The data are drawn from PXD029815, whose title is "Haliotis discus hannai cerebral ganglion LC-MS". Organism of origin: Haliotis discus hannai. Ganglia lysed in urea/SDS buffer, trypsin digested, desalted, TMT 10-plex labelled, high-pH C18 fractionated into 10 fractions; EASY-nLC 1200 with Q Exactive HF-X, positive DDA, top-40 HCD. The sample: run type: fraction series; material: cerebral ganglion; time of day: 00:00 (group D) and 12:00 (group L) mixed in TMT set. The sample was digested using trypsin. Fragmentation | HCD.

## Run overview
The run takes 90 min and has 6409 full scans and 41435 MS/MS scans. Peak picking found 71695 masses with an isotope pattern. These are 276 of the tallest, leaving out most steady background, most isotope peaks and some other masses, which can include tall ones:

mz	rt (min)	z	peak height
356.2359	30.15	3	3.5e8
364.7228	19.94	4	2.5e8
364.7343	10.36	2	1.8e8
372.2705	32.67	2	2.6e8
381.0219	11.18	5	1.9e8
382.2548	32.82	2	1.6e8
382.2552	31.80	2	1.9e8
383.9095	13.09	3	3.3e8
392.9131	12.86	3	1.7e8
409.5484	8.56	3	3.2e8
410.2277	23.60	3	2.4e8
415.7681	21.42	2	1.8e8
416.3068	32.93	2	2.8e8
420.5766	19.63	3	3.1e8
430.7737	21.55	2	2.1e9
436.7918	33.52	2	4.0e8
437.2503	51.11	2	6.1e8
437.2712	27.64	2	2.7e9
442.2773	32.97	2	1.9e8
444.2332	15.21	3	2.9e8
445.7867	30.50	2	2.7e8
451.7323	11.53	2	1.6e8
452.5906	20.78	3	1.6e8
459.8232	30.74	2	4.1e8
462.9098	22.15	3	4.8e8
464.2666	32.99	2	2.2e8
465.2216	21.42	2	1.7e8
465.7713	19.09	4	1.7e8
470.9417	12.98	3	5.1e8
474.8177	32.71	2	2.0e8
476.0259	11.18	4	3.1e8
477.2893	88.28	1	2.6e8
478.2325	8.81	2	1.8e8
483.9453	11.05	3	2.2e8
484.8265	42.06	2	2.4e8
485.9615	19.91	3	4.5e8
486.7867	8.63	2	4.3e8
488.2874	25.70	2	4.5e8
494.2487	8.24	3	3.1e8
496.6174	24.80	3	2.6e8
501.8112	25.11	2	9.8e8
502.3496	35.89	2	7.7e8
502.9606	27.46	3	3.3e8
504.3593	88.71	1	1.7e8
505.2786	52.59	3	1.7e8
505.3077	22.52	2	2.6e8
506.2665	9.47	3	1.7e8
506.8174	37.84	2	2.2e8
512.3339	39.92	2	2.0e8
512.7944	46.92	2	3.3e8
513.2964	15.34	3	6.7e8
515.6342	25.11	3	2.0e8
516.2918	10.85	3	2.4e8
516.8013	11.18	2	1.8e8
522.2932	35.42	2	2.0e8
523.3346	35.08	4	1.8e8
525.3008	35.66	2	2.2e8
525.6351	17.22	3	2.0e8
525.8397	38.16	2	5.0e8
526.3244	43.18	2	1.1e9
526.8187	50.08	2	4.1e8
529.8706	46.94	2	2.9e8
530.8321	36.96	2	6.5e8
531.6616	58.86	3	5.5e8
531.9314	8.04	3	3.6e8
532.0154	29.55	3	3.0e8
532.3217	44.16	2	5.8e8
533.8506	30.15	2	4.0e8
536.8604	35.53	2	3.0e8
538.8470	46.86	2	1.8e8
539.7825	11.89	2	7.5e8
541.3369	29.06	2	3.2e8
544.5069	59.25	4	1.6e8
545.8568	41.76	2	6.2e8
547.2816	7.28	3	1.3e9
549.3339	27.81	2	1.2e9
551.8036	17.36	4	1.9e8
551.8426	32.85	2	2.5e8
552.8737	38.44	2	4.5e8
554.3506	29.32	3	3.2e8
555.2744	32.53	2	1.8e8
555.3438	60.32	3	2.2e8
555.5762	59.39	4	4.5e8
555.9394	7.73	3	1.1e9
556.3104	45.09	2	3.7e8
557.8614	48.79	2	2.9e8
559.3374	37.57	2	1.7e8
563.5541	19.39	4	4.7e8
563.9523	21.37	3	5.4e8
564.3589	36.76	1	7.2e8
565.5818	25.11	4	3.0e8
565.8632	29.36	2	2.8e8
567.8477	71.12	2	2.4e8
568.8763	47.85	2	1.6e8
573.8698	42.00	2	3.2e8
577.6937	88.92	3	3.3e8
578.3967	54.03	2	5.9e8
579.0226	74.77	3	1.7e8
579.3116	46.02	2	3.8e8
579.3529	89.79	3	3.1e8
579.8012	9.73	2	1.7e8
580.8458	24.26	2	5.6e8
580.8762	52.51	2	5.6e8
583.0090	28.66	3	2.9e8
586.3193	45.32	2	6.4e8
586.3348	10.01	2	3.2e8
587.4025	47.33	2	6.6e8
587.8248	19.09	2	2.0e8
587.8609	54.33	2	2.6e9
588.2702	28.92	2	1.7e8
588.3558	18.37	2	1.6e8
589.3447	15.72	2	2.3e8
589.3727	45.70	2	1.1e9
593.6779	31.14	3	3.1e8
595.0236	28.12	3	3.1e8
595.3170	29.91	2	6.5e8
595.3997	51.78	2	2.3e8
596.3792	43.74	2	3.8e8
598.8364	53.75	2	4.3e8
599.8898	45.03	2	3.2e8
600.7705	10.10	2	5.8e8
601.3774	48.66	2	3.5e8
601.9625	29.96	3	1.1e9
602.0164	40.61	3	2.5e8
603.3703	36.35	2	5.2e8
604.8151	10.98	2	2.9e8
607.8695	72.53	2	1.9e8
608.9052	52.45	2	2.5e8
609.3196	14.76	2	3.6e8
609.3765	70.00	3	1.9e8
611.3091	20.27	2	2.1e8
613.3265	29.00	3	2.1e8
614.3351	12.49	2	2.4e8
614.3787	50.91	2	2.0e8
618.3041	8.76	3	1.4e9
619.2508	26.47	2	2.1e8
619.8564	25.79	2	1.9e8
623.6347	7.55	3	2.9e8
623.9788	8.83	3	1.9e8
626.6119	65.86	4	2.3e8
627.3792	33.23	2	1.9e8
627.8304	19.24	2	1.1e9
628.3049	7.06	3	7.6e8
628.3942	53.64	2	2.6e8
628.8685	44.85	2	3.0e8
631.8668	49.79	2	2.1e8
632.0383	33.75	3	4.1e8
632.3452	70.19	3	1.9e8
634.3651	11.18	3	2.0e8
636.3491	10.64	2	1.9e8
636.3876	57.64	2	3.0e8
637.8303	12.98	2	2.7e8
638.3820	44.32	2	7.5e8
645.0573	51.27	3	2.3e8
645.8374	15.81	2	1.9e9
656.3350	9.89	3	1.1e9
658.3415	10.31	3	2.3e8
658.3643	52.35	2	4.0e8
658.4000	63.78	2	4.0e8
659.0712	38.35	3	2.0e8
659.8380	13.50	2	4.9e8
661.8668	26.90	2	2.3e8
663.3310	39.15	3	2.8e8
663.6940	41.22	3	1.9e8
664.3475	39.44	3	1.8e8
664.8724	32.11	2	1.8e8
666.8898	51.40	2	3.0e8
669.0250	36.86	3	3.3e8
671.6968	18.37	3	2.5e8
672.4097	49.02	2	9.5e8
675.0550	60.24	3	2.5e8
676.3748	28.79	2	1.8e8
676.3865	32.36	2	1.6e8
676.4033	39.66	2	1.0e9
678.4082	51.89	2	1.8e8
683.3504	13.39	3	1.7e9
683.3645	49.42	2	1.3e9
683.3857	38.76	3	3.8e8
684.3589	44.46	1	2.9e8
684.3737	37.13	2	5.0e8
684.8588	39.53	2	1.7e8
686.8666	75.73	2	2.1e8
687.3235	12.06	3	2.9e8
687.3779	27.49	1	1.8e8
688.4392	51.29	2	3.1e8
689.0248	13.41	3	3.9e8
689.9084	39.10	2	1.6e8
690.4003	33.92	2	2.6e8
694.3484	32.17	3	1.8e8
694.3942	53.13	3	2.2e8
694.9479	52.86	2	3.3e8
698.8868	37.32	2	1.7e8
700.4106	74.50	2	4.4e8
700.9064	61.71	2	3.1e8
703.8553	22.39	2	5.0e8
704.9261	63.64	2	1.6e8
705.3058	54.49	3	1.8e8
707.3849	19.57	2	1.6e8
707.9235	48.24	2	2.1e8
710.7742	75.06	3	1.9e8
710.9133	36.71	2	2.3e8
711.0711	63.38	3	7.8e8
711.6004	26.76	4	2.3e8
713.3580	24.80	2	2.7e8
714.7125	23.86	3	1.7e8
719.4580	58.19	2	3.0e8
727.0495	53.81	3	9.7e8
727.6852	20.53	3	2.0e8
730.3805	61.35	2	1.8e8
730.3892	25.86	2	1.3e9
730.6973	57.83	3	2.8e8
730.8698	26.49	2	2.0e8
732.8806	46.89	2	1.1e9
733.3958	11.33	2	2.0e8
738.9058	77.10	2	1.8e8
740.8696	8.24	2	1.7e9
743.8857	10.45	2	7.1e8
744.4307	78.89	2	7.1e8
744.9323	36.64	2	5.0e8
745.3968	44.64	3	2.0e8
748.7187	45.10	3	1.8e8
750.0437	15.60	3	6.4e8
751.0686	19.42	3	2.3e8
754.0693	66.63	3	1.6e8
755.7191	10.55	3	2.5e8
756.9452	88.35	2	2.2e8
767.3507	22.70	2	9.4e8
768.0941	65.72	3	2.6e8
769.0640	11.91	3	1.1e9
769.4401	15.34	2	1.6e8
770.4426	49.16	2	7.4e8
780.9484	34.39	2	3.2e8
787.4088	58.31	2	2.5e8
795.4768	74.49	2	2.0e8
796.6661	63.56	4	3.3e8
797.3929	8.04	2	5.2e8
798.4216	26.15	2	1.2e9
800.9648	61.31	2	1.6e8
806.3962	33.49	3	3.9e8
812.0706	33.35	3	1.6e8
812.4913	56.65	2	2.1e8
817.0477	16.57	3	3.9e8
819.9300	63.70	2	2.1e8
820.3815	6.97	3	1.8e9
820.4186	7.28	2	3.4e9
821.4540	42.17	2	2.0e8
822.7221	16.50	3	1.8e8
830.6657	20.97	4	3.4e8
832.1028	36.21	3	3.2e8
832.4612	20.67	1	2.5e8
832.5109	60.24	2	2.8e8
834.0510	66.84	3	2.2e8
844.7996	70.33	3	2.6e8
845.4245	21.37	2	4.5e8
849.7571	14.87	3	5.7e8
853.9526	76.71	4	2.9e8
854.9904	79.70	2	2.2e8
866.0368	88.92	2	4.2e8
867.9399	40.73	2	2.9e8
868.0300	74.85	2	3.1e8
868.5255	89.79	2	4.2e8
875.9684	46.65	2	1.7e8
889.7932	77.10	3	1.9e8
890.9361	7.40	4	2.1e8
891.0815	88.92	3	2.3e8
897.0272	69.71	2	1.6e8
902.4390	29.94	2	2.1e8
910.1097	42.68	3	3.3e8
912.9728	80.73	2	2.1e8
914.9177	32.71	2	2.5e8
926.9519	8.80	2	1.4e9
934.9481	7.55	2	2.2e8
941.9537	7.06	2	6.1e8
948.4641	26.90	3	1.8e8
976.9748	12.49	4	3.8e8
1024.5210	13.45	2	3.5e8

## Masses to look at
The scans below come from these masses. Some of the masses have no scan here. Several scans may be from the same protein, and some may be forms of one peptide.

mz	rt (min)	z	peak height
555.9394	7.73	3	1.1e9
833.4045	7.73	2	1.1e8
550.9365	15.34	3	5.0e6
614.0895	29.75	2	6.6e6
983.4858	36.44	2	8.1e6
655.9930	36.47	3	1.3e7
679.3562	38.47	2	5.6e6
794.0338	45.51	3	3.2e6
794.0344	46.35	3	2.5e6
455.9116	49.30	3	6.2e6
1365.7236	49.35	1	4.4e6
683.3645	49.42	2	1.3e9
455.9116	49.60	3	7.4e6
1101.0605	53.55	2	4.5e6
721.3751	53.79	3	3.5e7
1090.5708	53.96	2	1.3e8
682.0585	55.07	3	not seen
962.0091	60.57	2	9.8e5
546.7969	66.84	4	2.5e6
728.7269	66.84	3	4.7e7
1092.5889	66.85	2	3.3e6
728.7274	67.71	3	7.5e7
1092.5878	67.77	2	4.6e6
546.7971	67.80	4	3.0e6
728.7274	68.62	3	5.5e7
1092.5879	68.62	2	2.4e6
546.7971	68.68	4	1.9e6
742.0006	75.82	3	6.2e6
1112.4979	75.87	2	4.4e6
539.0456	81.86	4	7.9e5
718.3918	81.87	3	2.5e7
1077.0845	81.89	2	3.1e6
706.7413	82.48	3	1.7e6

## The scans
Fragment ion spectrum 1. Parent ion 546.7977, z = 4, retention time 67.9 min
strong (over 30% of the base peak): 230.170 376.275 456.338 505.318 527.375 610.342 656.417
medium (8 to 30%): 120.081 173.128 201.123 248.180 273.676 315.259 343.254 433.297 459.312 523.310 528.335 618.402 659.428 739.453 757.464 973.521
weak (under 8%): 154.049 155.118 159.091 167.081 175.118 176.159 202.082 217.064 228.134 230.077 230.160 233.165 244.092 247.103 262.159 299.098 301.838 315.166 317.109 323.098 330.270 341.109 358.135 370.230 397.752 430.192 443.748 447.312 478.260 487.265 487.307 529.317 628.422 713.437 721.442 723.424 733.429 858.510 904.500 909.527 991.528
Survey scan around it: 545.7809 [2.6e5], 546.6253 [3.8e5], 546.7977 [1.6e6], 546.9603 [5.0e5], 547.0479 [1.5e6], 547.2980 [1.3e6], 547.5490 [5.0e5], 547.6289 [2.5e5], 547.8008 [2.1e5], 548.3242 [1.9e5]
Proposed peptide: (tmt)-ILAETM(ox)SINDQLSM(ox)K(tmt)
Posterior probability: 99%
Next best: none in contention
Ion assignments: int(SI-CO) (173.128) | int(SI) (201.123) | int(ND-CO) (202.082) | int(IN) (228.134) | int(ND) (230.077) | y2-CH4SO^2 (230.160) | tag ion (230.170) | int(DQ) (244.092) | y2^2 (262.159) | int(SIN) (315.166) | a1 (315.259) | b1 (343.254) | int(NDQ) (358.135) | y1 (376.275) | int(SIND) (430.192) | b2 (456.338) | y2-CH4SO (459.312) | y2 (523.310) | b3 (527.375) | y3 (610.342) | a4 (628.422) | b4 (656.417) | y4-CH4SO (659.428) | y4 (723.424) | b5-H2O (739.453) | b5 (757.464) | b6 (904.500) | b7-H2O (973.521) | b7 (991.528)

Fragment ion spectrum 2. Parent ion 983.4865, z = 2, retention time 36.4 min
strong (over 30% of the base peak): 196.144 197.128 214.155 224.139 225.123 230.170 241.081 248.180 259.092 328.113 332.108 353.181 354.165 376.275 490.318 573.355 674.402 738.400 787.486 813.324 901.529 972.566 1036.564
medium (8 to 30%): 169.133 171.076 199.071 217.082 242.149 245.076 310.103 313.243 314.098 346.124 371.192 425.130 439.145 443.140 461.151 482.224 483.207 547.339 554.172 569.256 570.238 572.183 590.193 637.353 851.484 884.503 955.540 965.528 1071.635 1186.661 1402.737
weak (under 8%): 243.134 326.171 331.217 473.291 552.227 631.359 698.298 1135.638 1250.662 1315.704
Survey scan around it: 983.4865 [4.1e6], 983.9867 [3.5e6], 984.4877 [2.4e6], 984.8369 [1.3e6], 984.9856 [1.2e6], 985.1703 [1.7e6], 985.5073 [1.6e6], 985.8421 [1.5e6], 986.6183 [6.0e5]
Proposed peptide: QIEESEDVANLTM(ox)NK(tmt)
Posterior probability: 99%
Next best: none in contention
Ion assignments: a2 (214.155) | b2-H2O (224.139) | b2-NH3 (225.123) | tag ion (230.170) | b2 (242.149) | int(SED-H2O) (314.098) | int(EES-H2O) (328.113) | int(SED) (332.108) | int(EES) (346.124) | b3-H2O (353.181) | b3-NH3 (354.165) | b3 (371.192) | y1 (376.275) | int(ESED) (461.151) | y2-NH3 (473.291) | b4-H2O (482.224) | b4-NH3 (483.207) | y2 (490.318) | b5-H2O (569.256) | b5-NH3 (570.238) | y3-CH4SO (573.355) | y3 (637.353) | y4-CH4SO (674.402) | b6-H2O (698.298) | y4 (738.400) | y5-CH4SO (787.486) | b7-H2O (813.324) | y5 (851.484) | y6-CH4SO (901.529) | y6 (965.528) | y7-CH4SO (972.566) | y7 (1036.564) | y8-CH4SO (1071.635) | y8 (1135.638) | y9-CH4SO (1186.661) | y9 (1250.662) | y10-CH4SO (1315.704) | y11-CH4SO (1402.737)

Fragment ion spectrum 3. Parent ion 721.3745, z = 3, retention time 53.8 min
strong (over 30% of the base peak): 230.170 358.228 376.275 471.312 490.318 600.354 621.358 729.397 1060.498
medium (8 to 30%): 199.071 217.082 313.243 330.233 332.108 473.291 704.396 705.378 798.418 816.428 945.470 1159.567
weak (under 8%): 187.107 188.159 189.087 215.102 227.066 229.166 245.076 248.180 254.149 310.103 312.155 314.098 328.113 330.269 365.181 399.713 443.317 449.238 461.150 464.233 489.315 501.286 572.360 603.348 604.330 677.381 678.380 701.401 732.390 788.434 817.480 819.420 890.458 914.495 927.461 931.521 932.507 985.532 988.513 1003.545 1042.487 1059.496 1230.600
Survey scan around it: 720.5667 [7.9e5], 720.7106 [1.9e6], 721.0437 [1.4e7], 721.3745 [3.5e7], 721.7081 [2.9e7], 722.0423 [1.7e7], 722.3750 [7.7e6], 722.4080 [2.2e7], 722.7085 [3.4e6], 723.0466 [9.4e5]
Proposed peptide: not identified

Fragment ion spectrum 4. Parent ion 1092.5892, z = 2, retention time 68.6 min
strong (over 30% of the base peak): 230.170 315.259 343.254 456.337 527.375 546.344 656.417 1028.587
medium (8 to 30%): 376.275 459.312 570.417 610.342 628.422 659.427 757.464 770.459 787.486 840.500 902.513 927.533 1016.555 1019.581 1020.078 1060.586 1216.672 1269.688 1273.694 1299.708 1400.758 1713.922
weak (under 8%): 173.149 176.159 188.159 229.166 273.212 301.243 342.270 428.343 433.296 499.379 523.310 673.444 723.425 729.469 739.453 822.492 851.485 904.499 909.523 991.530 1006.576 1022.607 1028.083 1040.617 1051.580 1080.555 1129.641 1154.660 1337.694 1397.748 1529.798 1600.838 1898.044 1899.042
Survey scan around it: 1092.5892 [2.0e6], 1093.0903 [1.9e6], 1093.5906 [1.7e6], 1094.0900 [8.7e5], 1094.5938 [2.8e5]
The same neutral mass as scan 1, in a different charge state. The peaks in common include scan 1's b4, b5, b6, b7, y1, y2, y3 and y4.
Proposed peptide: (tmt)-ILAETM(ox)SINDQLSM(ox)K(tmt)
Posterior probability: 99%
Next best: none in contention
Ion assignments: tag ion (230.170) | a1 (315.259) | b1 (343.254) | y1 (376.275) | a2 (428.343) | b2 (456.337) | y2-CH4SO (459.312) | a3 (499.379) | y2 (523.310) | b3 (527.375) | y3-CH4SO (546.344) | y3 (610.342) | a4 (628.422) | b4 (656.417) | y4-CH4SO (659.427) | y4 (723.425) | a5 (729.469) | b5-H2O (739.453) | b5 (757.464) | y5-CH4SO (787.486) | b6-CH4SO (840.500) | y5 (851.485) | y6-CH4SO (902.513) | b6 (904.499) | b7-CH4SO (927.533) | b7 (991.530) | y7-CH4SO (1016.555) | b8-CH4SO (1040.617) | prec-CH4SO^2 (1060.586) | y7 (1080.555) | y8-CH4SO (1129.641) | b9-CH4SO (1154.660) | y9-CH4SO (1216.672) | b10-CH4SO (1269.688) | b11-CH4SO (1397.748)

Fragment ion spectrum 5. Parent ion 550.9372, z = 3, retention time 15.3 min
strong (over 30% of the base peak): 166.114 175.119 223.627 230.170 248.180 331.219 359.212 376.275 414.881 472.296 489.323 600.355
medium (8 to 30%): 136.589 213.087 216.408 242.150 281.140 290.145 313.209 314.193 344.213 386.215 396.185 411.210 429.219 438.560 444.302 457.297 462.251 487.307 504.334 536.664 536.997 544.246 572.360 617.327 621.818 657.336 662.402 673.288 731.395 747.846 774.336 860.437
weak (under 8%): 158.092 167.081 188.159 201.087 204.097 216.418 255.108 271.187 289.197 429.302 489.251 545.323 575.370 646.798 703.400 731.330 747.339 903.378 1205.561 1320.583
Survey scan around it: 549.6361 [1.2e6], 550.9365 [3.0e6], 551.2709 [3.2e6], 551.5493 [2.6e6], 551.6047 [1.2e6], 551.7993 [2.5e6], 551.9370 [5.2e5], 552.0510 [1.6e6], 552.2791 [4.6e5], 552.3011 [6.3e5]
Proposed peptide: (tmt)-EIQMQ(deam)TEDDRR
Posterior probability: 99%
Next best: none in contention
Ion assignments: y1-NH3 (158.092) | y2^2 (166.114) | y1 (175.119) | y3^2 (223.627) | tag ion (230.170) | int(IQ) (242.150) | y4^2 (281.140) | y2-H2O (313.209) | y2-NH3 (314.193) | y2 (331.219) | b1 (359.212) | y6^2 (396.185) | y3-NH3 (429.219) | a2 (444.302) | b2 (472.296) | y4-NH3 (544.246) | a3 (572.360) | b3 (600.355) | y10^2 (646.798) | y5-NH3 (673.288) | a4 (703.400) | b4 (731.395) | y6-NH3 (774.336) | b5 (860.437) | y7-NH3 (903.378) | b8 (1205.561) | b9 (1320.583)

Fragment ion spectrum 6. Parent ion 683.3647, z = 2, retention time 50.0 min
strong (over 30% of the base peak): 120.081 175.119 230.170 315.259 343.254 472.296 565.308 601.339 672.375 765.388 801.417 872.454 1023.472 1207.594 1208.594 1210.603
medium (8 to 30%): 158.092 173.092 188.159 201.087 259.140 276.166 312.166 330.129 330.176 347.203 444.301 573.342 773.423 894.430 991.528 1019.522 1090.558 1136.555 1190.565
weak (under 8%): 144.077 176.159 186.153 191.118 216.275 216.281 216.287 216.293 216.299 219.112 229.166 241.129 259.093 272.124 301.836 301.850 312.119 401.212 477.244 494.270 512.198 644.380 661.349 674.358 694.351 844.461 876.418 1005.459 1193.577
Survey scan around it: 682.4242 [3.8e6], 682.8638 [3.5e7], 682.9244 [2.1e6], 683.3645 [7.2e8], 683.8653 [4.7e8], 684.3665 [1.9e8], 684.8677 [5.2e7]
Proposed peptide: (tmt)-LEEAEAFATR
Posterior probability: 99%
Next best: none in contention
Ion assignments: F immonium (120.081) | y1-NH3 (158.092) | int(AT) (173.092) | y1 (175.119) | int(AF-CO) (191.118) | int(EA) (201.087) | int(AF) (219.112) | tag ion (230.170) | int(EE) (259.093) | y2-NH3 (259.140) | int(AEA) (272.124) | y2 (276.166) | int(EEA-H2O) (312.119) | a1 (315.259) | int(EEA) (330.129) | y3-NH3 (330.176) | b1 (343.254) | y3 (347.203) | a2 (444.301) | b2 (472.296) | y4-NH3 (477.244) | y4 (494.270) | y5 (565.308) | a3 (573.342) | b3 (601.339) | a4 (644.380) | b4 (672.375) | prec-H2O^2 (674.358) | y6 (694.351) | y7 (765.388) | a5 (773.423) | b5 (801.417) | a6 (844.461) | b6 (872.454) | y8-H2O (876.418) | y8 (894.430) | a7 (991.528) | y9-H2O (1005.459) | b7 (1019.522) | y9 (1023.472) | b8 (1090.558)

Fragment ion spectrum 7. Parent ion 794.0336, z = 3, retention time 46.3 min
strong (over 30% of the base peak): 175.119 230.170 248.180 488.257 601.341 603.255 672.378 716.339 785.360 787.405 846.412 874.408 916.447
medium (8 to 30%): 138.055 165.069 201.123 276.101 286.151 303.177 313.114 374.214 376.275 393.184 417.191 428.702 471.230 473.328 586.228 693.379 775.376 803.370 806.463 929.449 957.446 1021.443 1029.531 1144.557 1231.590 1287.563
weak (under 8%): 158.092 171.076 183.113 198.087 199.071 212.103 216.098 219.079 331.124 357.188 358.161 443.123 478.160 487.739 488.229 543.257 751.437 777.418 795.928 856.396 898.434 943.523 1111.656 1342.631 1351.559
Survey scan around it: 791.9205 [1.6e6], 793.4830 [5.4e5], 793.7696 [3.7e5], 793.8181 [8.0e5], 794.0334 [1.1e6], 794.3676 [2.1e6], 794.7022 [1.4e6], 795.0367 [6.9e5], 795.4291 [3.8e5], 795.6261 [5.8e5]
Proposed peptide: RMEADISAM(ox)QSDLEDAINAQR
Posterior probability: 99%
Next best: none in contention
Ion assignments: y1-NH3 (158.092) | y1 (175.119) | int(IS-H2O) (183.113) | int(QS-H2O) (198.087) | int(IS) (201.123) | int(QS) (216.098) | int(AM(ox)) (219.079) | int(M(ox)Q) (276.101) | y2-NH3 (286.151) | y2 (303.177) | int(QSD-H2O) (313.114) | int(QSD) (331.124) | y3-NH3 (357.188) | int(DLE) (358.161) | y3 (374.214) | b7-H2O^2 (393.184) | b3 (417.191) | b8-H2O^2 (428.702) | y4-NH3 (471.230) | int(M(ox)QSD) (478.160) | b4 (488.229) | y4 (488.257) | b5-NH3 (586.228) | y5 (601.341) | b5 (603.255) | y6 (672.378) | b6 (716.339) | a7 (775.376) | b7-H2O (785.360) | y7 (787.405) | b7 (803.370) | a8 (846.412) | b8-H2O (856.396) | b8 (874.408) | y8-H2O (898.434) | y8 (916.447) | b9-CH4SO (957.446) | b9 (1021.443) | y9 (1029.531) | y10 (1144.557) | y11 (1231.590) | b12-CH4SO (1287.563) | y12-NH3 (1342.631) | b12 (1351.559)

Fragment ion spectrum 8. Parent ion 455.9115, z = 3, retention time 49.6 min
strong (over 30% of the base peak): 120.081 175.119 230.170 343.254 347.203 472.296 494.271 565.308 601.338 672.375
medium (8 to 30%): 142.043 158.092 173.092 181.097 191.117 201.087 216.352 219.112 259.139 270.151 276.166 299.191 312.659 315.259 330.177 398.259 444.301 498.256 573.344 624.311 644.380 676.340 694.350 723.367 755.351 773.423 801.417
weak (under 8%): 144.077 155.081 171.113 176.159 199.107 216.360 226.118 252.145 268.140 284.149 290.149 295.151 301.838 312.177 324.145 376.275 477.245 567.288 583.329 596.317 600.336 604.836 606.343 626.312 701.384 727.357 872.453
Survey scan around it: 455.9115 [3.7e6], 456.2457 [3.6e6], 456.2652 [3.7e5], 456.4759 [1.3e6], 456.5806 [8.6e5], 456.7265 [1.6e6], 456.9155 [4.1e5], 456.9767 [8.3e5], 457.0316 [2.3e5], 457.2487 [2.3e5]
Same neutral mass as scan 6, at another charge and at about the same time. Shared peaks include scan 6's b5, b6, y1, y2, y3, y4, y5 and y6.
Proposed peptide: (tmt)-LEEAEAFATR
Posterior probability: 99%
Next best: none in contention
Ion assignments: F immonium (120.081) | int(AT-H2O) (155.081) | y1-NH3 (158.092) | int(AT) (173.092) | y1 (175.119) | int(AF-CO) (191.117) | int(EA) (201.087) | int(AF) (219.112) | tag ion (230.170) | y2-NH3 (259.139) | y2 (276.166) | int(AFA) (290.149) | a1 (315.259) | y3-NH3 (330.177) | b1 (343.254) | y3 (347.203) | a2 (444.301) | b2 (472.296) | y4-NH3 (477.245) | y4 (494.271) | y5 (565.308) | a3 (573.344) | b3-H2O (583.329) | b3 (601.338) | a4 (644.380) | b4 (672.375) | y6-H2O (676.340) | y6 (694.350) | a5 (773.423) | b5 (801.417) | b6 (872.453)

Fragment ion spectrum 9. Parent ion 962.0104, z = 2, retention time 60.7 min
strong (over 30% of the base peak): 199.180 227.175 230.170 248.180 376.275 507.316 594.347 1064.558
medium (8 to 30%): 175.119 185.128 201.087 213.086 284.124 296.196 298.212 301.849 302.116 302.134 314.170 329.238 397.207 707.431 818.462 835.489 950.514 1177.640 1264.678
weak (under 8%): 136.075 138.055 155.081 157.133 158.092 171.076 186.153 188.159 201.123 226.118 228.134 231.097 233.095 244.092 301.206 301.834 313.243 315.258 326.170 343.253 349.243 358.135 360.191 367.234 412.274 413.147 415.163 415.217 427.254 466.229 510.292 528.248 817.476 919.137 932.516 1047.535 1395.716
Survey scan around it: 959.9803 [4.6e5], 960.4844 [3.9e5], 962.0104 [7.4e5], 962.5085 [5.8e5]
Proposed peptide: ILAETMSINDQLSMK(tmt)
Posterior probability: 99%
Next best: none in contention
Ion assignments: int(LA-CO) (157.133) | int(LA) (185.128) | a2 (199.180) | int(AE) (201.087) | int(SI) (201.123) | int(ET-H2O) (213.086) | b2 (227.175) | int(IN) (228.134) | tag ion (230.170) | int(ET) (231.097) | int(TM) (233.095) | int(DQ) (244.092) | int(AET-H2O) (284.124) | b3 (298.212) | int(AET) (302.134) | int(LAE) (314.170) | int(NDQ) (358.135) | y1 (376.275) | int(LAET) (415.217) | b4 (427.254) | y2 (507.316) | b5-H2O (510.292) | y3 (594.347) | y4 (707.431) | y5-H2O (817.476) | y5-NH3 (818.462) | y5 (835.489) | y6 (950.514) | y7-NH3 (1047.535) | y7 (1064.558) | y8 (1177.640) | y9 (1264.678) | y10 (1395.716)

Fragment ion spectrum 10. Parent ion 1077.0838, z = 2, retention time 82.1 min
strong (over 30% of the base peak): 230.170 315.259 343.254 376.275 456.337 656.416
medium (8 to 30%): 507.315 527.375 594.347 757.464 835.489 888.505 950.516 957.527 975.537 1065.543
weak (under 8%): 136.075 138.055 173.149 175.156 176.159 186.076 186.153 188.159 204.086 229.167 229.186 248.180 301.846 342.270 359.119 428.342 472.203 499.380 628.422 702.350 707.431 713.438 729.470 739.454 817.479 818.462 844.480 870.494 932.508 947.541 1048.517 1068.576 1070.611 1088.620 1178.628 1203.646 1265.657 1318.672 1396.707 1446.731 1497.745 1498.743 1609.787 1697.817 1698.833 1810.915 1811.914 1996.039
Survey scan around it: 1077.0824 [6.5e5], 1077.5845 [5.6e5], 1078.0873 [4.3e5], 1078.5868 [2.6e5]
Against scan 9, this peptide measures about 230.15 Da heavier. The peaks in common include scan 9's y1, y2, y3, y4, y5 and y6.
Proposed peptide: (tmt)-ILAETMSIN(deam)DQLSMK(tmt)
Posterior probability: 99%
Next best: none in contention
Ion assignments: tag ion (230.170) | a1 (315.259) | b1 (343.254) | int(N(deam)DQ) (359.119) | y1 (376.275) | a2 (428.342) | b2 (456.337) | int(IN(deam)DQ) (472.203) | a3 (499.380) | y2 (507.315) | b3 (527.375) | y3 (594.347) | a4 (628.422) | b4 (656.416) | y4 (707.431) | a5 (729.470) | b5-H2O (739.454) | b5 (757.464) | y5-H2O (817.479) | y5-NH3 (818.462) | y5 (835.489) | b6-H2O (870.494) | b6 (888.505) | y6-H2O (932.508) | a7 (947.541) | y6 (950.516) | b7-H2O (957.527) | b7 (975.537) | y7-NH3 (1048.517) | y7 (1065.543) | prec-NH3^2 (1068.576) | b8-H2O (1070.611) | b8 (1088.620) | y8 (1178.628) | b9 (1203.646) | y9 (1265.657) | b10 (1318.672) | y10 (1396.707) | b11 (1446.731) | y11 (1497.745) | y11 13C (1498.743) | y13 (1697.817) | y13 13C (1698.833) | y14 (1810.915) | y14 13C (1811.914)

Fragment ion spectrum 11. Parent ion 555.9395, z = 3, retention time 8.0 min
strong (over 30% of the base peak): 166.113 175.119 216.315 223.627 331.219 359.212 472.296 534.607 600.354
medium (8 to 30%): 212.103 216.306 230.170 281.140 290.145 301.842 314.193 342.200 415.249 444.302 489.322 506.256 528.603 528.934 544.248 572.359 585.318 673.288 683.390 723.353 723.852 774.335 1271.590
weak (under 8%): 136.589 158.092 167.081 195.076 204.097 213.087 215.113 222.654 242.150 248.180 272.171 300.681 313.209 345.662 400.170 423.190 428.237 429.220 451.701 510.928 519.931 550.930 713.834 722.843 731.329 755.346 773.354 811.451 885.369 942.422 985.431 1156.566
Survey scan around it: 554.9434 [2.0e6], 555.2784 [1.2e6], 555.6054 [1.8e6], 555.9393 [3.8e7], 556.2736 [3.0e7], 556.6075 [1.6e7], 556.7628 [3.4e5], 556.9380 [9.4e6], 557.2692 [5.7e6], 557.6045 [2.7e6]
Compared with scan 5, this peptide measures about 15.01 Da heavier. Shared peaks include that scan's b1, b2, b3, y1, y2, y2^2, y3^2 and y4^2.
Proposed peptide: (tmt)-EIQM(ox)QTEDDRR
Posterior probability: 99%
Next best: none in contention
Ion assignments: y1-NH3 (158.092) | y2^2 (166.113) | y1 (175.119) | y3-NH3^2 (215.113) | y3^2 (223.627) | tag ion (230.170) | int(IQ) (242.150) | y4^2 (281.140) | y2-H2O (313.209) | y2-NH3 (314.193) | y2 (331.219) | y5^2 (345.662) | b1 (359.212) | y3-H2O (428.237) | y3-NH3 (429.220) | a2 (444.302) | y7-NH3^2 (451.701) | b2 (472.296) | prec-CH4SO^3 (534.607) | y4-NH3 (544.248) | a3 (572.359) | b3 (600.354) | y5-NH3 (673.288) | b4-CH4SO (683.390) | y6-H2O (773.354) | y6-NH3 (774.335) | b5-CH4SO (811.451) | b8-CH4SO (1156.566) | b9-CH4SO (1271.590)

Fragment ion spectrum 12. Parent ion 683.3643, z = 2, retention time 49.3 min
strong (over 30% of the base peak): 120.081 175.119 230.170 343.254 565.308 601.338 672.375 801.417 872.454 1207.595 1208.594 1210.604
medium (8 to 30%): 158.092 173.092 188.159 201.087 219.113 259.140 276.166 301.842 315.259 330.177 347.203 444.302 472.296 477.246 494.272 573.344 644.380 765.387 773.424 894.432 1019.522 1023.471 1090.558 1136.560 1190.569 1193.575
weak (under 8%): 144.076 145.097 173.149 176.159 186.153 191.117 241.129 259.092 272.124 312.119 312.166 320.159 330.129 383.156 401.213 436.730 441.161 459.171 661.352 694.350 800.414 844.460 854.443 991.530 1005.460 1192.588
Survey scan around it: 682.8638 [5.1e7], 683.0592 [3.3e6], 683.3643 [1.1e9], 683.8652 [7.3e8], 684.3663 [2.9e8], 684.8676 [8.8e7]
Same precursor as scan 6. Recurring here: scan 6's y2, y3, y4, y5, y6, y7, y8 and y9.
Proposed peptide: (tmt)-LEEAEAFATR
Posterior probability: 99%
Next best: none in contention
Ion assignments: F immonium (120.081) | int(AT-CO) (145.097) | y1-NH3 (158.092) | int(AT) (173.092) | y1 (175.119) | int(AF-CO) (191.117) | int(EA) (201.087) | int(AF) (219.113) | tag ion (230.170) | int(EE) (259.092) | y2-NH3 (259.140) | int(AEA) (272.124) | y2 (276.166) | int(EEA-H2O) (312.119) | a1 (315.259) | int(FAT) (320.159) | int(EEA) (330.129) | y3-NH3 (330.177) | b1 (343.254) | y3 (347.203) | a2 (444.302) | int(EEAE) (459.171) | b2 (472.296) | y4-NH3 (477.246) | y4 (494.272) | y5 (565.308) | a3 (573.344) | b3 (601.338) | a4 (644.380) | b4 (672.375) | y6 (694.350) | y7 (765.387) | a5 (773.424) | b5 (801.417) | a6 (844.460) | b6-H2O (854.443) | b6 (872.454) | y8 (894.432) | a7 (991.530) | y9-H2O (1005.460) | b7 (1019.522) | y9 (1023.471) | b8 (1090.558)

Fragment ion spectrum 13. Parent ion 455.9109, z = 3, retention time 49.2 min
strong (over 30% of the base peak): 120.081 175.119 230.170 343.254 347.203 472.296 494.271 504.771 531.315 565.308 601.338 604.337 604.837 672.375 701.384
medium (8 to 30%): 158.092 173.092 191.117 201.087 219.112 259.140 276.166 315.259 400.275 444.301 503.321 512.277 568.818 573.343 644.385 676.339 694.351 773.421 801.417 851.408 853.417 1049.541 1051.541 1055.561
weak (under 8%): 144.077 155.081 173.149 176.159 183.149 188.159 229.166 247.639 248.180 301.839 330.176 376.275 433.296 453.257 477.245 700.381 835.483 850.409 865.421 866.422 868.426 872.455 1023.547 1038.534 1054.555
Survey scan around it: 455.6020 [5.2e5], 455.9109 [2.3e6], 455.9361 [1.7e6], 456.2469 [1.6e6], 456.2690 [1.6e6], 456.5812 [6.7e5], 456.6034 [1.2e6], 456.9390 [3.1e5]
The same precursor as scan 8 and at about the same time. Recurring here: that scan's b5, b6, y1, y2, y3, y4, y5 and y6.
Proposed peptide: (tmt)-LEEAEAFATR
Posterior probability: 99%
Next best: none in contention
Ion assignments: F immonium (120.081) | int(AT-H2O) (155.081) | y1-NH3 (158.092) | int(AT) (173.092) | y1 (175.119) | int(AF-CO) (191.117) | int(EA) (201.087) | int(AF) (219.112) | tag ion (230.170) | y4^2 (247.639) | y2-NH3 (259.140) | y2 (276.166) | a1 (315.259) | y3-NH3 (330.176) | b1 (343.254) | y3 (347.203) | a2 (444.301) | b2 (472.296) | y4-NH3 (477.245) | y4 (494.271) | y5 (565.308) | a3 (573.343) | b3 (601.338) | a4 (644.385) | b4 (672.375) | y6-H2O (676.339) | y6 (694.351) | a5 (773.421) | b5 (801.417) | b6 (872.455)

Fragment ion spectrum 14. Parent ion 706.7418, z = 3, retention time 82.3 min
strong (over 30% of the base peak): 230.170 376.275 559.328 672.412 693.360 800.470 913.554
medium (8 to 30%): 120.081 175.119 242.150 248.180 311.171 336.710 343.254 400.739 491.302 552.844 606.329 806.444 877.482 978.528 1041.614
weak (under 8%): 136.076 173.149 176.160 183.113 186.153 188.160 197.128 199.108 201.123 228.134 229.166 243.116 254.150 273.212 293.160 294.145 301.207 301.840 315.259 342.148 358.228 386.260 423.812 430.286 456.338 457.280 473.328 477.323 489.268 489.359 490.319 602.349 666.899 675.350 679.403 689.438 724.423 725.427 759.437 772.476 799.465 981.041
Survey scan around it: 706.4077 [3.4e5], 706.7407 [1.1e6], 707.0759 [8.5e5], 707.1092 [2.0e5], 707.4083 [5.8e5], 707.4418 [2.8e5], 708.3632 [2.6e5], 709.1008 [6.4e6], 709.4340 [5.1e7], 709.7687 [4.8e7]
Proposed peptide: (tmt)-LSELQIQVTALSN(deam)DK(tmt)
Posterior probability: 99%
Next best: none in contention
Ion assignments: int(VT-H2O) (183.113) | int(VT) (201.123) | int(QV) (228.134) | tag ion (230.170) | int(LQ) (242.150) | a1 (315.259) | b1 (343.254) | y1 (376.275) | b2 (430.286) | y2 (491.302) | b3 (559.328) | y3 (606.329) | b4 (672.412) | y4-H2O (675.350) | y4 (693.360) | a5 (772.476) | b5 (800.470) | y5 (806.444) | y6 (877.482) | b6 (913.554) | y7 (978.528) | b7 (1041.614)

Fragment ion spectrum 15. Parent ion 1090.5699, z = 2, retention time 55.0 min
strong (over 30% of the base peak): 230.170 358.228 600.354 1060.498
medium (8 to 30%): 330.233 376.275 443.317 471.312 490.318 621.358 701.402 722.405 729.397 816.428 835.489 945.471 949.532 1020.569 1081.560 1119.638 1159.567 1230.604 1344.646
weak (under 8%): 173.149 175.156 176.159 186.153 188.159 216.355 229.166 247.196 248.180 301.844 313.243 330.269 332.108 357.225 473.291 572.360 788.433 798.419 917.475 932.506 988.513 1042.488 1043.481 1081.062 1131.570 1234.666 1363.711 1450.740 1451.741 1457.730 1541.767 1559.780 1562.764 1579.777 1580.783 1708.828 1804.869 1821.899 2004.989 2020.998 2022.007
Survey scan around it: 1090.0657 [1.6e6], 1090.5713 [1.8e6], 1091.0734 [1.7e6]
Proposed peptide: (tmt)-QIEESEDVANLTMNK(tmt) selected as M+1
Posterior probability: 99%
Next best: none in contention
Ion assignments: tag ion (230.170) | a1 (330.233) | int(SED) (332.108) | b1 (358.228) | y1 (376.275) | a2 (443.317) | b2 (471.312) | y2-NH3 (473.291) | y2 (490.318) | a3 (572.360) | b3 (600.354) | y3 (621.358) | a4 (701.402) | y4 (722.405) | b4 (729.397) | a5 (788.433) | b5-H2O (798.419) | b5 (816.428) | y5 (835.489) | a6 (917.475) | y6-NH3 (932.506) | b6 (945.471) | y6 (949.532) | y7 (1020.569) | b7-H2O (1042.488) | b7-NH3 (1043.481) | b7 (1060.498) | prec-H2O^2 (1081.062) | prec-NH3^2 (1081.560) | y8 (1119.638) | a8 (1131.570) | b8 (1159.567) | b9 (1230.604) | y9 (1234.666) | b10 (1344.646) | y10 (1363.711) | y11 (1450.740) | y11 13C (1451.741) | b11 (1457.730) | y12-NH3 (1562.764) | y12 (1579.777) | y12 13C (1580.783) | y13 (1708.828) | y14-NH3 (1804.869) | y14 (1821.899)

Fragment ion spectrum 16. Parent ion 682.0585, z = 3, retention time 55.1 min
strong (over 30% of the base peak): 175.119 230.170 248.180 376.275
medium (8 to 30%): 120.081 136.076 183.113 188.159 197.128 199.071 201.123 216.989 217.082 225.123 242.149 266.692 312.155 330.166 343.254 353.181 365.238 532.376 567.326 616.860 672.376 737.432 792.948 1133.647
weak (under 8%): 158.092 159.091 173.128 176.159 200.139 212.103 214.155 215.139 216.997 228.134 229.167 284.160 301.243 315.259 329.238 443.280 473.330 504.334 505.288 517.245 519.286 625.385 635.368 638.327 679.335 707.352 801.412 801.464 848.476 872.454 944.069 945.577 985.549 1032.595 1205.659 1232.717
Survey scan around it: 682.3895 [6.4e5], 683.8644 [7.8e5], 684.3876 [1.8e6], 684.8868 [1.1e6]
Proposed peptide: LSELQIQVTALSNDK(tmt)R
Posterior probability: 99%
Next best: none in contention
Ion assignments: y1-NH3 (158.092) | a2 (173.128) | y1 (175.119) | b2-H2O (183.113) | b2 (201.123) | tag ion (230.170) | y2^2 (266.692) | b3-H2O (312.155) | b3 (330.166) | y2 (532.376) | y8^2 (567.326) | y9^2 (616.860) | y10-NH3^2 (672.376) | y11^2 (737.432) | y12-NH3^2 (792.948) | y12^2 (801.464) | y5 (848.476) | y7 (1032.595) | y8 (1133.647) | y9 (1232.717)

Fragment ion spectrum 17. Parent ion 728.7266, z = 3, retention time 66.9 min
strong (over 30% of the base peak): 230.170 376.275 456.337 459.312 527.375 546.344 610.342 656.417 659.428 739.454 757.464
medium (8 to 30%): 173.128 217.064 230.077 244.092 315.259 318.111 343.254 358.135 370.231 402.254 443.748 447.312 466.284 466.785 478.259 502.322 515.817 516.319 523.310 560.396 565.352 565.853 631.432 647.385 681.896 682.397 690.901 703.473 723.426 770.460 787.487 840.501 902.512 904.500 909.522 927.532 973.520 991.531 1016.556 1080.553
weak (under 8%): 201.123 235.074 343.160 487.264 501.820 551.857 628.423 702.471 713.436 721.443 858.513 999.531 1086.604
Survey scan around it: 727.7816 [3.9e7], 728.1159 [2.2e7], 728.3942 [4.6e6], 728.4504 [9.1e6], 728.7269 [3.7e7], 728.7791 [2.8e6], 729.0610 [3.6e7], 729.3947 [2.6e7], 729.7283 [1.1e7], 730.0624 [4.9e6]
Same neutral mass as scan 1, in a different charge state. Shared peaks include scan 1's b4, b5, b6, b7, y1, y2, y3 and y4.
Proposed peptide: (tmt)-ILAETM(ox)SINDQLSM(ox)K(tmt)
Posterior probability: 99%
Next best: none in contention
Ion assignments: int(SI-CO) (173.128) | int(SI) (201.123) | int(M(ox)S-H2O) (217.064) | int(ND) (230.077) | tag ion (230.170) | int(M(ox)S) (235.074) | int(DQ) (244.092) | a1 (315.259) | int(IND) (343.160) | b1 (343.254) | int(NDQ) (358.135) | y1 (376.275) | b2 (456.337) | y2-CH4SO (459.312) | y2 (523.310) | b3 (527.375) | y3-CH4SO (546.344) | y3 (610.342) | a4 (628.423) | b4 (656.417) | y4-CH4SO (659.428) | y4 (723.426) | b5-H2O (739.454) | b5 (757.464) | y5-CH4SO (787.487) | b6-CH4SO (840.501) | y6-CH4SO (902.512) | b6 (904.500) | b7-CH4SO (927.532) | b7-H2O (973.520) | b7 (991.531) | y7-CH4SO (1016.556) | y7 (1080.553) | b8-H2O (1086.604)

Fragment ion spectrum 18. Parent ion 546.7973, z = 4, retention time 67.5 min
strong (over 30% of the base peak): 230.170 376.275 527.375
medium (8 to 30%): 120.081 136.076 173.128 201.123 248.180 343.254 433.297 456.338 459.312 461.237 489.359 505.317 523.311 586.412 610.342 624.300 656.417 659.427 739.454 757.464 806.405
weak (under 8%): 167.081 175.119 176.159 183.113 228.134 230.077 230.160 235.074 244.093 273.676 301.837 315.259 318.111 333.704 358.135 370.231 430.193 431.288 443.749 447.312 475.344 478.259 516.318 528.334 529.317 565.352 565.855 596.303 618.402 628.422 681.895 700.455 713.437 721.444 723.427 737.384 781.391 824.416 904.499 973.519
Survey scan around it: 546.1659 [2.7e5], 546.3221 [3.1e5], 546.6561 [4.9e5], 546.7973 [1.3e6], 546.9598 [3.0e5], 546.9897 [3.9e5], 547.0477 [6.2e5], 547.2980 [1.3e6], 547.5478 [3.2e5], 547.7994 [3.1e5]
Same precursor as scan 1 and at about the same time. The peaks in common include scan 1's b3, b4, b5, b6, y1, y2, y3 and y4.
Proposed peptide: (tmt)-ILAETM(ox)SINDQLSM(ox)K(tmt)
Posterior probability: 99%
Next best: none in contention
Ion assignments: int(SI-CO) (173.128) | int(SI-H2O) (183.113) | int(SI) (201.123) | int(IN) (228.134) | int(ND) (230.077) | tag ion (230.170) | int(M(ox)S) (235.074) | int(DQ) (244.093) | a1 (315.259) | b1 (343.254) | int(NDQ) (358.135) | y1 (376.275) | int(SIND) (430.193) | b2 (456.338) | y2-CH4SO (459.312) | y14^4 (461.237) | y2 (523.311) | b3 (527.375) | y3 (610.342) | a4 (628.422) | b4 (656.417) | y4-CH4SO (659.427) | y4 (723.427) | b5-H2O (739.454) | b5 (757.464) | b6 (904.499) | b7-H2O (973.519)

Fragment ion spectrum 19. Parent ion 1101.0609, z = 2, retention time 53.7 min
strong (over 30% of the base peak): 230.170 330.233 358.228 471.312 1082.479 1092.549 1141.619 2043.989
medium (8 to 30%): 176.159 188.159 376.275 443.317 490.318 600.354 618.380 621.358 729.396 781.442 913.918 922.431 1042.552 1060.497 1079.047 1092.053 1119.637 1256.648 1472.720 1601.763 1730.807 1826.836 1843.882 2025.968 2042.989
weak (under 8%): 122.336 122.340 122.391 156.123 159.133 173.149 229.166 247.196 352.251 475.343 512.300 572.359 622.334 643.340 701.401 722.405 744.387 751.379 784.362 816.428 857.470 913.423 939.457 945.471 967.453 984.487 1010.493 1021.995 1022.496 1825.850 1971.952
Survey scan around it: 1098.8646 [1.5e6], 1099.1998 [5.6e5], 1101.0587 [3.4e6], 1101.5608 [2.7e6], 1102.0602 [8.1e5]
Proposed peptide: unassigned

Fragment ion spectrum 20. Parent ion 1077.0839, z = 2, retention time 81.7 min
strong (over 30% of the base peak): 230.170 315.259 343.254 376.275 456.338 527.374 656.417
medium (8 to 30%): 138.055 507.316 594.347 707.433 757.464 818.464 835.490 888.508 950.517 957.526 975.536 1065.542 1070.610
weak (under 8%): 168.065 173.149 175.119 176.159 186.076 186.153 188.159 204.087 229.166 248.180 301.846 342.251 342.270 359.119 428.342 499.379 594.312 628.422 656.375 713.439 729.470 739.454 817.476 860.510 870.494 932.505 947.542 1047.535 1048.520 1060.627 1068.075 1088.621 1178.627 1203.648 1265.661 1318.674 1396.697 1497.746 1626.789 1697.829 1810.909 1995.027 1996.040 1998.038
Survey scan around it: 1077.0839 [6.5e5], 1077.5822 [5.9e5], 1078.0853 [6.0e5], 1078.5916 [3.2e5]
Same precursor as scan 10 and at about the same time. Shared peaks include scan 10's y6, y7, y8, y9, y10, y11, y13 and y14.
Proposed peptide: (tmt)-ILAETMSIN(deam)DQLSMK(tmt)
Posterior probability: 99%
Next best: none in contention
Ion assignments: tag ion (230.170) | a1 (315.259) | b1 (343.254) | int(N(deam)DQ) (359.119) | y1 (376.275) | a2 (428.342) | b2 (456.338) | a3 (499.379) | y2 (507.316) | b3 (527.374) | y3 (594.347) | a4 (628.422) | b4 (656.417) | y4 (707.433) | a5 (729.470) | b5-H2O (739.454) | b5 (757.464) | y5-H2O (817.476) | y5-NH3 (818.464) | y5 (835.490) | a6 (860.510) | b6-H2O (870.494) | b6 (888.508) | y6-H2O (932.505) | a7 (947.542) | y6 (950.517) | b7-H2O (957.526) | b7 (975.536) | y7-H2O (1047.535) | y7-NH3 (1048.520) | a8 (1060.627) | y7 (1065.542) | prec-H2O^2 (1068.075) | b8-H2O (1070.610) | b8 (1088.621) | y8 (1178.627) | b9 (1203.648) | y9 (1265.661) | b10 (1318.674) | y10 (1396.697) | y11 (1497.746) | y12 (1626.789) | y13 (1697.829) | y14 (1810.909)

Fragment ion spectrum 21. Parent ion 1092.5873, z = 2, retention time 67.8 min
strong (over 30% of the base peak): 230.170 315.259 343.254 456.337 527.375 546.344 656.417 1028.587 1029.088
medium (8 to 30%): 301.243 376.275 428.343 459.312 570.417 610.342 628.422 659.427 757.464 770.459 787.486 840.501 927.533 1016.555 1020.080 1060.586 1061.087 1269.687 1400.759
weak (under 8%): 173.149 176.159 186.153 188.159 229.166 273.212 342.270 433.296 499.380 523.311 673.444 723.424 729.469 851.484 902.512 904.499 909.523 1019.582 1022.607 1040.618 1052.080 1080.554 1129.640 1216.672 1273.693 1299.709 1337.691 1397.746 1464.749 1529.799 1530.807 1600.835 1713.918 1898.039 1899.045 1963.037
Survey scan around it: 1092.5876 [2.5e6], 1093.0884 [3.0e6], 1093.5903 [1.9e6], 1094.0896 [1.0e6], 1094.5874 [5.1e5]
The same neutral mass as scan 18, in a different charge state and at about the same time. Shared peaks include that scan's b3, b4, b5, b6, y1, y2, y3 and y4.
Proposed peptide: (tmt)-ILAETM(ox)SINDQLSM(ox)K(tmt)
Posterior probability: 99%
Next best: none in contention
Ion assignments: tag ion (230.170) | a1 (315.259) | b1 (343.254) | y1 (376.275) | a2 (428.343) | b2 (456.337) | y2-CH4SO (459.312) | a3 (499.380) | y2 (523.311) | b3 (527.375) | y3-CH4SO (546.344) | y3 (610.342) | a4 (628.422) | b4 (656.417) | y4-CH4SO (659.427) | y4 (723.424) | a5 (729.469) | b5 (757.464) | y5-CH4SO (787.486) | b6-CH4SO (840.501) | y5 (851.484) | y6-CH4SO (902.512) | b6 (904.499) | b7-CH4SO (927.533) | y7-CH4SO (1016.555) | b8-CH4SO (1040.618) | prec-CH4SO^2 (1060.586) | prec-CH4SO^2 13C (1061.087) | y7 (1080.554) | y8-CH4SO (1129.640) | y9-CH4SO (1216.672) | b10-CH4SO (1269.687) | b11-CH4SO (1397.746) | y11-CH4SO (1464.749)

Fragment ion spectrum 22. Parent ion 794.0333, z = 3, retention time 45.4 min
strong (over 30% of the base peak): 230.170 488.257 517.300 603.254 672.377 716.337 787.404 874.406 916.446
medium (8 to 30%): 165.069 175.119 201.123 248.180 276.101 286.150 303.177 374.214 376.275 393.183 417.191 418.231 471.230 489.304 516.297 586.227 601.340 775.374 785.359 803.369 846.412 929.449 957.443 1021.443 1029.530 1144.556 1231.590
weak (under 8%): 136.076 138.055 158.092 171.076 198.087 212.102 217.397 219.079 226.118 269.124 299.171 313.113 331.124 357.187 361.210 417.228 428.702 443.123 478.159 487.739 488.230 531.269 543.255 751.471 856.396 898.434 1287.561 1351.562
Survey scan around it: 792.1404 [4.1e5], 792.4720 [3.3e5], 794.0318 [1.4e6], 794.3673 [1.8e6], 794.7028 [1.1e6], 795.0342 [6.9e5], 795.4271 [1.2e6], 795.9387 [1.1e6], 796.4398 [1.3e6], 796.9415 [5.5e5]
The same precursor as scan 7. Recurring here: that scan's y4, y5, y6, y7, y8, y9, y10 and y11.
Proposed peptide: RMEADISAM(ox)QSDLEDAINAQR
Posterior probability: 99%
Next best: none in contention
Ion assignments: y1-NH3 (158.092) | y1 (175.119) | int(IS) (201.123) | int(AM(ox)) (219.079) | int(M(ox)Q) (276.101) | y2-NH3 (286.150) | int(AIN) (299.171) | y2 (303.177) | int(QSD-H2O) (313.113) | int(QSD) (331.124) | y3-NH3 (357.187) | y3 (374.214) | b7-H2O^2 (393.183) | b3 (417.191) | b8-H2O^2 (428.702) | y4-NH3 (471.230) | int(M(ox)QSD) (478.159) | b4 (488.230) | y4 (488.257) | b5-NH3 (586.227) | y5 (601.340) | b5 (603.254) | y6 (672.377) | b6 (716.337) | a7 (775.374) | b7-H2O (785.359) | y7 (787.404) | b7 (803.369) | a8 (846.412) | b8-H2O (856.396) | b8 (874.406) | y8-H2O (898.434) | y8 (916.446) | b9-CH4SO (957.443) | b9 (1021.443) | y9 (1029.530) | y10 (1144.556) | y11 (1231.590) | b12-CH4SO (1287.561) | b12 (1351.562)

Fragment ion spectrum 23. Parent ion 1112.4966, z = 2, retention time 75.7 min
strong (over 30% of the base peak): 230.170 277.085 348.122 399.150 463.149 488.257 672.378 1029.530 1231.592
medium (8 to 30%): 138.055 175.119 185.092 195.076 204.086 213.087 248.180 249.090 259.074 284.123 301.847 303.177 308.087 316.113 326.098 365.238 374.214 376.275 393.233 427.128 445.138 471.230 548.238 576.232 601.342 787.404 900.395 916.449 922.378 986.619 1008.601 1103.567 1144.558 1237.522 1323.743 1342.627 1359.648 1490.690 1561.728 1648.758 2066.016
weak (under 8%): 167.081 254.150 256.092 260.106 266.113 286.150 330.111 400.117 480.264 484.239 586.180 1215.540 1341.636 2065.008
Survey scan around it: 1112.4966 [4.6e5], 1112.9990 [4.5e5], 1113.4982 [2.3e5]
Relative to scan 22, the neutral mass is about 156.10 Da lighter. The peaks in common include scan 22's y4, y5, y6, y7, y8, y9, y10 and y11.
Proposed peptide: M(ox)EADISAMQSDLEDAINAQR
Posterior probability: 99%
Next best: none in contention
Ion assignments: y1 (175.119) | b2-CH4SO (213.087) | a2 (249.090) | b2-H2O (259.074) | int(MQ) (260.106) | b2 (277.085) | b3-CH4SO (284.123) | y2-NH3 (286.150) | y2 (303.177) | int(EAD) (316.113) | b3-H2O (330.111) | b3 (348.122) | y3 (374.214) | b4-CH4SO (399.150) | b4-H2O (445.138) | b4 (463.149) | y4-NH3 (471.230) | y4 (488.257) | a5 (548.238) | b5 (576.232) | y5 (601.342) | y6 (672.378) | y7 (787.404) | y8 (916.449) | y9 (1029.530) | y10 (1144.558) | y11 (1231.592) | y12-H2O (1341.636) | y12-NH3 (1342.627) | y12 (1359.648) | y13 (1490.690) | y14 (1561.728) | y15 (1648.758)

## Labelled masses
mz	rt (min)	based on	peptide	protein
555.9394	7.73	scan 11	(tmt)-EIQM(ox)QTEDDRR	Paramyosin (A0A286QYA2)
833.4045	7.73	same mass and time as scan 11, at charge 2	(tmt)-EIQM(ox)QTEDDRR	Paramyosin (A0A286QYA2)
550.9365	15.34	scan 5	(tmt)-EIQMQ(deam)TEDDRR	Paramyosin (A0A286QYA2)
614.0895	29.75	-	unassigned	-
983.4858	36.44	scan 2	QIEESEDVANLTM(ox)NK(tmt)	Paramyosin (A0A286QYA2)
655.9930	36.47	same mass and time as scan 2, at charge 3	QIEESEDVANLTM(ox)NK(tmt)	Paramyosin (A0A286QYA2)
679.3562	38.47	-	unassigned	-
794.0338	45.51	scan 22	RMEADISAM(ox)QSDLEDAINAQR	Paramyosin (A0A286QYA2)
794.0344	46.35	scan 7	RMEADISAM(ox)QSDLEDAINAQR	Paramyosin (A0A286QYA2)
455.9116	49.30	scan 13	(tmt)-LEEAEAFATR	Paramyosin (A0A286QYA2)
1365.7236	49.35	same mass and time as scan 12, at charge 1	(tmt)-LEEAEAFATR	Paramyosin (A0A286QYA2)
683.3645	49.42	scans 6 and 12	(tmt)-LEEAEAFATR	Paramyosin (A0A286QYA2)
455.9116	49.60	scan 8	(tmt)-LEEAEAFATR	Paramyosin (A0A286QYA2)
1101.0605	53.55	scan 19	unassigned	-
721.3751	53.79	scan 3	unassigned	-
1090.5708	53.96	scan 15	(tmt)-QIEESEDVANLTMNK(tmt) selected as M+1	Paramyosin (A0A286QYA2)
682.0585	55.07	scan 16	LSELQIQVTALSNDK(tmt)R	Paramyosin (A0A286QYA2)
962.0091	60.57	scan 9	ILAETMSINDQLSMK(tmt)	Paramyosin (A0A286QYA2)
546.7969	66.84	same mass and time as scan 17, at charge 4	(tmt)-ILAETM(ox)SINDQLSM(ox)K(tmt)	Paramyosin (A0A286QYA2)
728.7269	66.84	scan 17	(tmt)-ILAETM(ox)SINDQLSM(ox)K(tmt)	Paramyosin (A0A286QYA2)
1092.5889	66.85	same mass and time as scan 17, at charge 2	(tmt)-ILAETM(ox)SINDQLSM(ox)K(tmt)	Paramyosin (A0A286QYA2)
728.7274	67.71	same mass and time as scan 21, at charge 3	(tmt)-ILAETM(ox)SINDQLSM(ox)K(tmt)	Paramyosin (A0A286QYA2)
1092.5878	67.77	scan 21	(tmt)-ILAETM(ox)SINDQLSM(ox)K(tmt)	Paramyosin (A0A286QYA2)
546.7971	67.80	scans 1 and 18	(tmt)-ILAETM(ox)SINDQLSM(ox)K(tmt)	Paramyosin (A0A286QYA2)
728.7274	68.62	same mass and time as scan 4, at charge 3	(tmt)-ILAETM(ox)SINDQLSM(ox)K(tmt)	Paramyosin (A0A286QYA2)
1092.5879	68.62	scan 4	(tmt)-ILAETM(ox)SINDQLSM(ox)K(tmt)	Paramyosin (A0A286QYA2)
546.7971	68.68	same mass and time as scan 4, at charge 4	(tmt)-ILAETM(ox)SINDQLSM(ox)K(tmt)	Paramyosin (A0A286QYA2)
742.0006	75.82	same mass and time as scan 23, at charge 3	M(ox)EADISAMQSDLEDAINAQR	Paramyosin (A0A286QYA2)
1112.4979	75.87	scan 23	M(ox)EADISAMQSDLEDAINAQR	Paramyosin (A0A286QYA2)
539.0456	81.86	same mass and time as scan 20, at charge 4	(tmt)-ILAETMSIN(deam)DQLSMK(tmt)	Paramyosin (A0A286QYA2)
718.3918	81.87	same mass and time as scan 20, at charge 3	(tmt)-ILAETMSIN(deam)DQLSMK(tmt)	Paramyosin (A0A286QYA2)
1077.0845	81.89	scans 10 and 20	(tmt)-ILAETMSIN(deam)DQLSMK(tmt)	Paramyosin (A0A286QYA2)
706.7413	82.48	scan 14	(tmt)-LSELQIQVTALSN(deam)DK(tmt)	Paramyosin (A0A286QYA2)

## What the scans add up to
- Scans 1, 2, 4, 5, 6, 7, 8, 9, 10, 11, 12, 13, 14, 15, 16, 17, 18, 20, 21, 22 and 23: 8 peptides of Paramyosin (A0A286QYA2, Haliotis discus). These scans cover residues 636-672, 720-729, 772-797 and 804-818 of its 860 residues.